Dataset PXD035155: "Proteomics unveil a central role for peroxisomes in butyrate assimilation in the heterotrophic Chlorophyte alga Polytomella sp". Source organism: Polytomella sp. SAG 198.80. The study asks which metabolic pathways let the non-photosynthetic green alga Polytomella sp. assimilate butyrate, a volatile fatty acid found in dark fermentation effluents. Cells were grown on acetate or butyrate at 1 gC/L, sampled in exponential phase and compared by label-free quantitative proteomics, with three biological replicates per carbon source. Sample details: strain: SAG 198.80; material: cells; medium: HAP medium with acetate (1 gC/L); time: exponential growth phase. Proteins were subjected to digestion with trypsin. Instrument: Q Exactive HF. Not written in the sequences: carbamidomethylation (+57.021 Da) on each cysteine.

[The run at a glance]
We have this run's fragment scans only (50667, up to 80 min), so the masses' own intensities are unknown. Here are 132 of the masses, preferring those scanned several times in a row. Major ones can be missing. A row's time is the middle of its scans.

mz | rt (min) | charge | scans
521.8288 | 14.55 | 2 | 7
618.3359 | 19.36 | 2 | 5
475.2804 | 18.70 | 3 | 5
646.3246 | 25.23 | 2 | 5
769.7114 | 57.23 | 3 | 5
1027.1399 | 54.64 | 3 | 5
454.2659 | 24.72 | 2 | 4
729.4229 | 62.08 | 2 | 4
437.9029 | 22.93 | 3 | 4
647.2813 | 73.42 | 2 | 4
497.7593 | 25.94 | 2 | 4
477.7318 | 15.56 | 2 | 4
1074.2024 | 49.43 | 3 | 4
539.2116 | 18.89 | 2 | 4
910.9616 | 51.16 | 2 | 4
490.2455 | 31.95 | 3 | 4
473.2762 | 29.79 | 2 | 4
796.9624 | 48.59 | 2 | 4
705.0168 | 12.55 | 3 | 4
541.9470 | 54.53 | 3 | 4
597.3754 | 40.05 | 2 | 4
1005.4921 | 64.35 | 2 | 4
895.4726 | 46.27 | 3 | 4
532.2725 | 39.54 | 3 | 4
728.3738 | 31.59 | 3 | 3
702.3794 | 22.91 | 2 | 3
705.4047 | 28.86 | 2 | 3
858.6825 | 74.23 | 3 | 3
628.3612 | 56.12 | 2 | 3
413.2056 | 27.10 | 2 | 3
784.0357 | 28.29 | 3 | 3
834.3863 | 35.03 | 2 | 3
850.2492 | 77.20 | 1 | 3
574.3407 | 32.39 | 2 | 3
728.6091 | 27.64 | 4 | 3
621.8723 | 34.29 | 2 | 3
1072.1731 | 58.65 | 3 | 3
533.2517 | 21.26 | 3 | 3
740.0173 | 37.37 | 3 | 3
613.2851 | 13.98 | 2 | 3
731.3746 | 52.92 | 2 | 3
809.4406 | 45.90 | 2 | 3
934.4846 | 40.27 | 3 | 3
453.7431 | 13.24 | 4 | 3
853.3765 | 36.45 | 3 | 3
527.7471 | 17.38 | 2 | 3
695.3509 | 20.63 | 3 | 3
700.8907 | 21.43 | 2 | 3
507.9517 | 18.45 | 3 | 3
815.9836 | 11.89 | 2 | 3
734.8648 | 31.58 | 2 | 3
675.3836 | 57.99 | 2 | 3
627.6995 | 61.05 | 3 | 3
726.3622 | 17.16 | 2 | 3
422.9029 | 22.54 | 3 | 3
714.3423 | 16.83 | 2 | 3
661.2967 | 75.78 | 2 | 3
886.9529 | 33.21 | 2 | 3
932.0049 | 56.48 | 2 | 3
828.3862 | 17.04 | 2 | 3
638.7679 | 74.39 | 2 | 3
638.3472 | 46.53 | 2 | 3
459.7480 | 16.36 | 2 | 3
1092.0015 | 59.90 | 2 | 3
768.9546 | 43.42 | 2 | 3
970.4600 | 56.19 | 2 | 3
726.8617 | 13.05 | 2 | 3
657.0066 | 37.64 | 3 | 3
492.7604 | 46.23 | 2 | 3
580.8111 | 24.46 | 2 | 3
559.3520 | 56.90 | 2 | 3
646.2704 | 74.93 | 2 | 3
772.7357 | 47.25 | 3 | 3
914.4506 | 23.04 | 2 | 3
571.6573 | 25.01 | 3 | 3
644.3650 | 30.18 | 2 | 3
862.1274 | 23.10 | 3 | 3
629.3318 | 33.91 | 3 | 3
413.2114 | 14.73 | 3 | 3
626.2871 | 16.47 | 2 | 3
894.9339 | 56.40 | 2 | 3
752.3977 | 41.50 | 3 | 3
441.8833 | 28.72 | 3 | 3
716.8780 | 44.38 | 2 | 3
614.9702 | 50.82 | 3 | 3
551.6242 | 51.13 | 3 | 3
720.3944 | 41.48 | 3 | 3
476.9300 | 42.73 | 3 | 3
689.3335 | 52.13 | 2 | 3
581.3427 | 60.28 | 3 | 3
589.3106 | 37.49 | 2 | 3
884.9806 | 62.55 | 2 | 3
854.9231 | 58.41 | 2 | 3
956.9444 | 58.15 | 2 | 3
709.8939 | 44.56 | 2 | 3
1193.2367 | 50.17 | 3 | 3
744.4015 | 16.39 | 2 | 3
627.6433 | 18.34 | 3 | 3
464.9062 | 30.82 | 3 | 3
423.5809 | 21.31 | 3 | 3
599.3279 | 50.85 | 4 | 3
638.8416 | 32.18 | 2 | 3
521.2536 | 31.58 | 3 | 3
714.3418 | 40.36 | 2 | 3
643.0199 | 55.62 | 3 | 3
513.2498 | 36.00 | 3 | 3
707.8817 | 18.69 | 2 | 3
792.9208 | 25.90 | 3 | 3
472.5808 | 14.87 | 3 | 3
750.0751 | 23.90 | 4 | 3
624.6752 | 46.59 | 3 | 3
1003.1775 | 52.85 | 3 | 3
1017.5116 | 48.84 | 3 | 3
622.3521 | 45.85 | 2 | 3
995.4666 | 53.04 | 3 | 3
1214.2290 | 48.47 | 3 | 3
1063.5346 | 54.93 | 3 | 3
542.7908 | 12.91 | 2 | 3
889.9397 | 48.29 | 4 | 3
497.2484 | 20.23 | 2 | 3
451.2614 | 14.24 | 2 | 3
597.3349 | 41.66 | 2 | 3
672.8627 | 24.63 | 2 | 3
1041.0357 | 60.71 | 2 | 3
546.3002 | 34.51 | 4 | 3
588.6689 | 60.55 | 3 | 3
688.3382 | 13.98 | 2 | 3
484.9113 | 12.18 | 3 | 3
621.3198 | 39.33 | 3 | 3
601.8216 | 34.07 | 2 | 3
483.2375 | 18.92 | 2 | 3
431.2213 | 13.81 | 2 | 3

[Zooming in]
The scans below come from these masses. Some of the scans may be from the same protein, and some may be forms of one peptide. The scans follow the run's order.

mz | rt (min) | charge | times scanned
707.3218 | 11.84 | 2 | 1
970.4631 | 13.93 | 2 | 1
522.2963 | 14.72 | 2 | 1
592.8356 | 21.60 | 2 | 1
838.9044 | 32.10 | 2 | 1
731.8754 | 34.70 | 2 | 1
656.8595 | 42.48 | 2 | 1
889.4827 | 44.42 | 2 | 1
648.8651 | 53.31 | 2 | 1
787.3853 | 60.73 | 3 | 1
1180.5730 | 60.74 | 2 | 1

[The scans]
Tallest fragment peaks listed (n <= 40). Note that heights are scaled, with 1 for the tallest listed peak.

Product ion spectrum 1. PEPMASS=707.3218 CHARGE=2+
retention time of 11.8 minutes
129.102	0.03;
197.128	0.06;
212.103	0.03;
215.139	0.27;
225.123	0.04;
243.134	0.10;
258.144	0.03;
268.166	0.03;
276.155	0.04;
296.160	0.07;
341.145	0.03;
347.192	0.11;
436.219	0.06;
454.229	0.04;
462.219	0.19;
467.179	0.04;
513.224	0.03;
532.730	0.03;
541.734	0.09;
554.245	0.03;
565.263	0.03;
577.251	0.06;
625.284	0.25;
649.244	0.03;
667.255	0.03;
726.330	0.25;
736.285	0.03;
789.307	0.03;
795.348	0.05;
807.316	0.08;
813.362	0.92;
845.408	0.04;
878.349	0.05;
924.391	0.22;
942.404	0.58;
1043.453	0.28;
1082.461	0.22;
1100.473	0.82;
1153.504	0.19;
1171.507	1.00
Explained peaks: {"y11+": 1171.507, "y7+": 813.362, "y10+": 1100.473, "y8+": 942.404, "y9+": 1043.453, "a2+": 215.139, "y6+": 726.330, "y5+": 625.284, "y10-H2O+": 1082.461, "y8-H2O+": 924.391, "y4+": 462.219, "y11-H2O+": 1153.504, "y3+": 347.192, "b2+": 243.134, "y10-H2O++": 541.734, "b3-H2O+": 296.160, "y11-H2O++": 577.251, "y7-H2O+": 795.348, "b5-H2O+": 454.229, "y2+": 276.155, "b2-H2O+": 225.123, "internal-STYD": 467.179, "y2-H2O+": 258.144, "y9-H2O++": 513.224, "y1-H2O+": 129.102}
Potential peptides:
1) ELAGTESTYDAEK	confident, 99%
From: Uncharacterized protein (PPAR00522_LOCUS17407, A0A7S0VAL2, Polytomella parva)

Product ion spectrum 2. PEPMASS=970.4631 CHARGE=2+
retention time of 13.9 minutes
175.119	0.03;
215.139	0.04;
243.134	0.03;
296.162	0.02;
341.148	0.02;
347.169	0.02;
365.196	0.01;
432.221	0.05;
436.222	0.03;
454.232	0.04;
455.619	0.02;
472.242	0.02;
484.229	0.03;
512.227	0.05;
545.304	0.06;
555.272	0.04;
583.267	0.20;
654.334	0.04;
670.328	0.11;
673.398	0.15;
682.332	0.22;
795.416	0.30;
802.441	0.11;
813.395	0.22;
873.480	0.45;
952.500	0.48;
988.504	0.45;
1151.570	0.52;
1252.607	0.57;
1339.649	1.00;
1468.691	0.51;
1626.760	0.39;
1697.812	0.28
Relative to scan 1, this peptide measures about 526.28 Da heavier. The peaks in common include scan 1's b2+. Moved by the same mass: that scan's y2+ to 802.441 (y6+ here), y3+ to 873.480 (y7+ here), y4+ to 988.504 (y8+ here), y5+ to 1151.570 (y9+ here), y6+ to 1252.607 (y10+ here).
Explained peaks: {"y11+": 1339.649, "y10+": 1252.607, "y9+": 1151.570, "y12+": 1468.691, "y7+": 873.480, "y8+": 988.504, "y14+": 1626.760, "y15+": 1697.812, "b6-H2O+": 583.267, "y5+": 673.398, "y11++": 670.328, "y6+": 802.441, "y4+": 545.304, "y3+": 432.221, "b5-H2O+": 454.232, "a2+": 215.139, "b2+": 243.134, "y1+": 175.119, "b5+": 472.242, "b3-H2O+": 296.162}
Potential peptides:
1) ELAGTESTYDAEKIQER	confident, 99%
From: Uncharacterized protein (PPAR00522_LOCUS17407, A0A7S0VAL2, Polytomella parva)

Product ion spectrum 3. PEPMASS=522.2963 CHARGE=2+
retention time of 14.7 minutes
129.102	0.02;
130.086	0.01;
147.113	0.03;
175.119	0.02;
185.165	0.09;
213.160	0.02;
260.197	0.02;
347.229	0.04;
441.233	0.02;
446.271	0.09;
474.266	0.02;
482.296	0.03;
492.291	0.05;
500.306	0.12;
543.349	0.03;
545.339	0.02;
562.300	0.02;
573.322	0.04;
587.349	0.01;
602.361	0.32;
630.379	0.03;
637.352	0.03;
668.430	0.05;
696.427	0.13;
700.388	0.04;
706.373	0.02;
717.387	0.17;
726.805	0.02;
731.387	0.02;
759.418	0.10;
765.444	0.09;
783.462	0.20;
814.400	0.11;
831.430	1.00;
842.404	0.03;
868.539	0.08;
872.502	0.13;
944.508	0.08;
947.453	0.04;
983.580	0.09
Explained peaks: {"y8+": 831.430, "y6+": 602.361, "y7+": 717.387, "y8-NH3+": 814.400, "a2+": 185.165, "y4+": 446.271, "y9+": 944.508, "y5+": 545.339, "b2+": 213.160, "y1+": 175.119}
Potential peptides:
1) VINDGVSIAR	confident, 99%
From: Uncharacterized protein (PPAR00522_LOCUS17407, A0A7S0VAL2, Polytomella parva)

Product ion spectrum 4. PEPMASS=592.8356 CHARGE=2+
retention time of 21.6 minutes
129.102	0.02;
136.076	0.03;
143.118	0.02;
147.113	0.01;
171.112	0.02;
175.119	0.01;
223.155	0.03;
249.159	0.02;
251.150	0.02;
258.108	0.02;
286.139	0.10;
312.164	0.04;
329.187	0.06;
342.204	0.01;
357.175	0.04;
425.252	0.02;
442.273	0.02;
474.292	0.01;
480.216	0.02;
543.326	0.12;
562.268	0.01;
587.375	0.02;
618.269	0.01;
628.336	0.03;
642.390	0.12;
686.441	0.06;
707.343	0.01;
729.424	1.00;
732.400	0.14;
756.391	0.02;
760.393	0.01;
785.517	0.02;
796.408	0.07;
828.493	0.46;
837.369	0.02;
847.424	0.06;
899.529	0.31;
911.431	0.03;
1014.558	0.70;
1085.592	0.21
Explained peaks: {"y7+": 729.424, "y10+": 1014.558, "y8+": 828.493, "y9+": 899.529, "y11+": 1085.592, "y5+": 543.326, "y6+": 642.390, "b3+": 286.139, "b4+": 357.175, "y3-NH3+": 312.164, "internal-ADA": 258.108, "b2+": 171.112, "a2+": 143.118, "y4+": 442.273, "y4-NH3+": 425.252, "y1+": 175.119}
Potential peptides:
1) VADAVSVTLGPR	confident, 99%
From: Uncharacterized protein (PPAR00522_LOCUS17407, A0A7S0VAL2, Polytomella parva)

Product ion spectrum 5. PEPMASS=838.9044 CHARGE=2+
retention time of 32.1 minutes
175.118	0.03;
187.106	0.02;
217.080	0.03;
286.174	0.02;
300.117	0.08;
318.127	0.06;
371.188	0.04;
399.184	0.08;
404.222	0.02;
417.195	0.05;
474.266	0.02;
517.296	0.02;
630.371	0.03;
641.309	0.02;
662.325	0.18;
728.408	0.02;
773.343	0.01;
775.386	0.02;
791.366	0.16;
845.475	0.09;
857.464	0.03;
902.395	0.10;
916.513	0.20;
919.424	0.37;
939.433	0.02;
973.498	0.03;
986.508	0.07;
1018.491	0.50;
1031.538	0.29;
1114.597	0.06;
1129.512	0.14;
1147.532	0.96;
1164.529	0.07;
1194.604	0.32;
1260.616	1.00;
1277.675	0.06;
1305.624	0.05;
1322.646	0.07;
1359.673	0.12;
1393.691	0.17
Explained peaks: {"y11+": 1260.616, "y10+": 1147.532, "y9+": 1018.491, "y8+": 919.424, "y6+": 662.325, "y7+": 791.366, "y12+": 1359.673, "y8-NH3+": 902.395, "b3-H2O+": 300.117, "b4-H2O+": 399.184, "b3+": 318.127, "b4+": 417.195, "y1+": 175.118, "b2+": 217.080, "b6-H2O+": 641.309, "y4+": 474.266}
Potential peptides:
1) TDTVIEVQEGMALDR	confident, 99%
From: Uncharacterized protein (PPAR00522_LOCUS17407, A0A7S0VAL2, Polytomella parva)

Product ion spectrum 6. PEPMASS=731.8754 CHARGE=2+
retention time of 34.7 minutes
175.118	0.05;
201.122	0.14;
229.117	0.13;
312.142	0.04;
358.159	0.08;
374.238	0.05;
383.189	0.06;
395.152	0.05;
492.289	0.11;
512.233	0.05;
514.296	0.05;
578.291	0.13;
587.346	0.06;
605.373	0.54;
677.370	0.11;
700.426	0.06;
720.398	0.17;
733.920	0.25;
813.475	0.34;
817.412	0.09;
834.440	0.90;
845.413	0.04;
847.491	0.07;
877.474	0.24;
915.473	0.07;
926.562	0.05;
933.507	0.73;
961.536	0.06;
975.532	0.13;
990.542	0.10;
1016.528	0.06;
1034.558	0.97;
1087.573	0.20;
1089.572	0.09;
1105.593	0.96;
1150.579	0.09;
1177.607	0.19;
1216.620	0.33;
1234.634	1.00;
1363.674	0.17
Explained peaks: {"y11+": 1234.634, "y9+": 1034.558, "y10+": 1105.593, "y7+": 834.440, "y8+": 933.507, "y5+": 605.373, "y11-H2O+": 1216.620, "y10-H2O+": 1087.573, "y6+": 720.398, "y12+": 1363.674, "a2+": 201.122, "b2+": 229.117, "y4+": 492.289, "y7-NH3+": 817.412, "b3+": 358.159, "b5-H2O+": 512.233, "y1+": 175.118}
Potential peptides:
1) VEEATVNDLGFIR	confident, 99%
From: Uncharacterized protein (PPAR00522_LOCUS17407, A0A7S0VAL2, Polytomella parva)

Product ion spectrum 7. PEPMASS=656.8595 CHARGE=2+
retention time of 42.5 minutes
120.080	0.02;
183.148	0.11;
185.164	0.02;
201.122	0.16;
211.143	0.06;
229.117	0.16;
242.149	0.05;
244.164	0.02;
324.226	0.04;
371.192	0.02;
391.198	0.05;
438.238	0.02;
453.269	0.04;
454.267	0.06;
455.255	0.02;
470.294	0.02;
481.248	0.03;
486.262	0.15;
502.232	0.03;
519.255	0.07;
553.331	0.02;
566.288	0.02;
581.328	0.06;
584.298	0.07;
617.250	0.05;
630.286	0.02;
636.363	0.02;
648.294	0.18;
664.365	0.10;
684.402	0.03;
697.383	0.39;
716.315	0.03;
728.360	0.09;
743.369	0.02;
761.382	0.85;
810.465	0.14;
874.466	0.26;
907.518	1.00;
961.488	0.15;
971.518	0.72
Explained peaks: {"y8-CH4SO+": 907.518, "y6+": 761.382, "y8+": 971.518, "y6-CH4SO+": 697.383, "y7+": 874.466, "y5+": 648.294, "a2+": 201.122, "b2+": 229.117, "y8++": 486.262, "y7-CH4SO+": 810.465, "internal-LP-CO": 183.148, "internal-PILEQM(+15.99)": 728.360, "y5-CH4SO+": 584.298, "y4+": 519.255, "internal-LP": 211.143, "internal-PILEQ": 581.328, "y3+": 391.198, "internal-PILE": 453.269, "internal-LLP": 324.226, "y4-NH3+": 502.232, "y4-CH4SO+": 455.255, "y2+": 244.164, "y5-H2O+": 630.286, "internal-LEQ": 371.192, "y6-H2O+": 743.369}
Potential peptides:
1) DLLPILEQM(+15.99)PK	confident, 99%
From: Uncharacterized protein (PPAR00522_LOCUS17407, A0A7S0VAL2, Polytomella parva)

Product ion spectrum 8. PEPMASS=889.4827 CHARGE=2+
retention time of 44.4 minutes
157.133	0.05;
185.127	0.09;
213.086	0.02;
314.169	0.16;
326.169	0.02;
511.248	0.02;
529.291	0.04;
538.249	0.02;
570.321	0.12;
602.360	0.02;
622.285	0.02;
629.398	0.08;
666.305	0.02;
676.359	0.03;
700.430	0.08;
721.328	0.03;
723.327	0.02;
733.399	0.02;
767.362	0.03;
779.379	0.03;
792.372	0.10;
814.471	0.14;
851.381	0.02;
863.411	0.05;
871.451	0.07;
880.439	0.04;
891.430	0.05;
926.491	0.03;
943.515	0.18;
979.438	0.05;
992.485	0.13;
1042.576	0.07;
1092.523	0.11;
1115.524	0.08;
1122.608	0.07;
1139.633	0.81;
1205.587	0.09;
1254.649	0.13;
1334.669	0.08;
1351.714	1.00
Explained peaks: {"y13+": 1351.714, "y11+": 1139.633, "y9+": 943.515, "b3+": 314.169, "y8+": 814.471, "y12+": 1254.649, "y11++": 570.321, "b2+": 185.127, "y7+": 700.430, "y6+": 629.398, "y10+": 1042.576, "y11-NH3+": 1122.608, "a2+": 157.133, "y13++": 676.359, "y9-NH3+": 926.491, "internal-PDPVE": 538.249, "internal-LPD": 326.169, "internal-PD": 213.086, "internal-PVENA": 511.248}
Potential peptides:
1) AIELPDPVENAGAQLIK	confident, 99%
From: Uncharacterized protein (PPAR00522_LOCUS17407, A0A7S0VAL2, Polytomella parva)

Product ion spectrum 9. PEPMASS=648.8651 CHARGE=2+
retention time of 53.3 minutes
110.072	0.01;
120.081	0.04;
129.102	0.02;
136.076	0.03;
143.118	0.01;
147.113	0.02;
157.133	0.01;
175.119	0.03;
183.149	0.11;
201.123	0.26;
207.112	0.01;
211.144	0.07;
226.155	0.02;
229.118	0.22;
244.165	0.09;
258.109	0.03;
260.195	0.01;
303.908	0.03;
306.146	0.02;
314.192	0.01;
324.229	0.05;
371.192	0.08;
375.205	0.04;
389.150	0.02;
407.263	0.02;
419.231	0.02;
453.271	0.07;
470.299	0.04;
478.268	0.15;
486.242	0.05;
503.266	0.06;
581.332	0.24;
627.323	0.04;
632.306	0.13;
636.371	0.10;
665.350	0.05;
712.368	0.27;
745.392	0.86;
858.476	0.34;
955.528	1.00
Compared with scan 7, this peptide measures about 15.99 Da lighter. Shared peaks include that scan's b2+ and y2+. Shifted by that mass: scan 7's y3+ to 375.205, y4+ to 503.266, y5+ to 632.306, y6+ to 745.392, y7+ to 858.476.
Explained peaks: {"y8+": 955.528, "y6+": 745.392, "y7+": 858.476, "internal-PILEQM": 712.368, "a2+": 201.123, "internal-PILEQ": 581.332, "b2+": 229.118, "y8++": 478.268, "y5+": 632.306, "internal-LP-CO": 183.149, "y2+": 244.165, "internal-LEQ": 371.192, "internal-LP": 211.144, "internal-PILE": 453.271, "y4+": 503.266, "internal-LLP": 324.229, "y4-NH3+": 486.242, "y3+": 375.205, "internal-EQ": 258.109, "y1-H2O+": 129.102, "y1+": 147.113, "internal-EQM": 389.150, "y2-H2O+": 226.155}
Potential peptides:
1) DLLPILEQMPK	confident, 99%
From: Uncharacterized protein (PPAR00522_LOCUS17407, A0A7S0VAL2, Polytomella parva)

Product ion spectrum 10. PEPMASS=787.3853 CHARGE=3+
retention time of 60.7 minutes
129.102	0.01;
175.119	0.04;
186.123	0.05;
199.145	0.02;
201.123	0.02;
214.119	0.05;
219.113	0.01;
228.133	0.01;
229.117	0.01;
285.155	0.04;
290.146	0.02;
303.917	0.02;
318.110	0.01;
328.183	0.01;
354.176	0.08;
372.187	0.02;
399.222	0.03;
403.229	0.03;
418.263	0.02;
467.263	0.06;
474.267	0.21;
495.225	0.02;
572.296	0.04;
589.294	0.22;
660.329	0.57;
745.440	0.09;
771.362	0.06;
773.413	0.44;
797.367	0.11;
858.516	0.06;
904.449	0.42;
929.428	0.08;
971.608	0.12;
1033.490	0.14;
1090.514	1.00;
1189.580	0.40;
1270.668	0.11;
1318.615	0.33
Explained peaks: {"y10+": 1090.514, "y6+": 660.329, "y7+": 773.413, "y8+": 904.449, "y11+": 1189.580, "y12+": 1318.615, "y5+": 589.294, "y4+": 474.267, "y9+": 1033.490, "b9-NH3+": 797.367, "b4-H2O+": 354.176, "b10+": 929.428, "b5-H2O+": 467.263, "a2+": 186.123, "b2+": 214.119, "y1+": 175.119, "b3+": 285.155, "b6+": 572.296, "internal-LEVG": 399.222, "y3+": 403.229, "b4+": 372.187, "y2+": 290.146, "internal-SI": 201.123, "internal-DL": 229.117, "internal-GEM": 318.110}
Potential peptides:
1) NVASISAGNDLEVGEMIADAIDR	confident, 99%
From: Uncharacterized protein (PPAR00522_LOCUS17407, A0A7S0VAL2, Polytomella parva)

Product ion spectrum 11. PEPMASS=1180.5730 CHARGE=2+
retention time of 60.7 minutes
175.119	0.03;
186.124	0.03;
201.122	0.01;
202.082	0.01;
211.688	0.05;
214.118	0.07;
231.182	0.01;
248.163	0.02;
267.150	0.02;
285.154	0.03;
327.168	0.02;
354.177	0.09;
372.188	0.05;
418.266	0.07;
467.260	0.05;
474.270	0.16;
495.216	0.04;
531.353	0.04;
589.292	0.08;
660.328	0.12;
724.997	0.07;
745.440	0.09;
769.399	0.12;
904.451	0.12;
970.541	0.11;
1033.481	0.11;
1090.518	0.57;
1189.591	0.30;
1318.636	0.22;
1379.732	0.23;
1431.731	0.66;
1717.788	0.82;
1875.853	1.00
The same neutral mass as scan 10, at another charge and at about the same time. The peaks in common include scan 10's y4+, y5+, y6+, y8+, y9+, y10+, y11+ and y12+.
Explained peaks: {"y18+": 1875.853, "y16+": 1717.788, "y13+": 1431.731, "y10+": 1090.518, "y11+": 1189.591, "y12+": 1318.636, "y4+": 474.270, "y6+": 660.328, "y8+": 904.451, "y9+": 1033.481, "b4-H2O+": 354.177, "y5+": 589.292, "b2+": 214.118, "b5-H2O+": 467.260, "b4+": 372.188, "a2+": 186.124, "b3+": 285.154, "y1+": 175.119, "b3-H2O+": 267.150, "internal-SI": 201.122}
Potential peptides:
1) NVASISAGNDLEVGEMIADAIDR	confident, 99%
From: Uncharacterized protein (PPAR00522_LOCUS17407, A0A7S0VAL2, Polytomella parva)

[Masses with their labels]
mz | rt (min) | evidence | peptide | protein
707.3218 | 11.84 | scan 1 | ELAGTESTYDAEK | Uncharacterized protein (A0A7S0VAL2)
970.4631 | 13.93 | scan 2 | ELAGTESTYDAEKIQER | Uncharacterized protein (A0A7S0VAL2)
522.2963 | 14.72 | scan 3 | VINDGVSIAR | Uncharacterized protein (A0A7S0VAL2)
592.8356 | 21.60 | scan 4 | VADAVSVTLGPR | Uncharacterized protein (A0A7S0VAL2)
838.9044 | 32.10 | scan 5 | TDTVIEVQEGMALDR | Uncharacterized protein (A0A7S0VAL2)
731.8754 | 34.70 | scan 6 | VEEATVNDLGFIR | Uncharacterized protein (A0A7S0VAL2)
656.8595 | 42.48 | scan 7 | DLLPILEQM(+15.99)PK | Uncharacterized protein (A0A7S0VAL2)
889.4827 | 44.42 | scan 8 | AIELPDPVENAGAQLIK | Uncharacterized protein (A0A7S0VAL2)
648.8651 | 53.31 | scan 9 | DLLPILEQMPK | Uncharacterized protein (A0A7S0VAL2)
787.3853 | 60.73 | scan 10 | NVASISAGNDLEVGEMIADAIDR | Uncharacterized protein (A0A7S0VAL2)
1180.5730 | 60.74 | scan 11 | NVASISAGNDLEVGEMIADAIDR | Uncharacterized protein (A0A7S0VAL2)

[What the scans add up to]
- Scans 1, 2, 3, 4, 5, 6, 7, 8, 9, 10 and 11: 9 peptides of Uncharacterized protein (PPAR00522_LOCUS17407, A0A7S0VAL2, Polytomella parva). These scans cover residues 47-58, 73-99, 170-192, 207-221, 256-266, 333-345 and 376-392 of its 580 residues.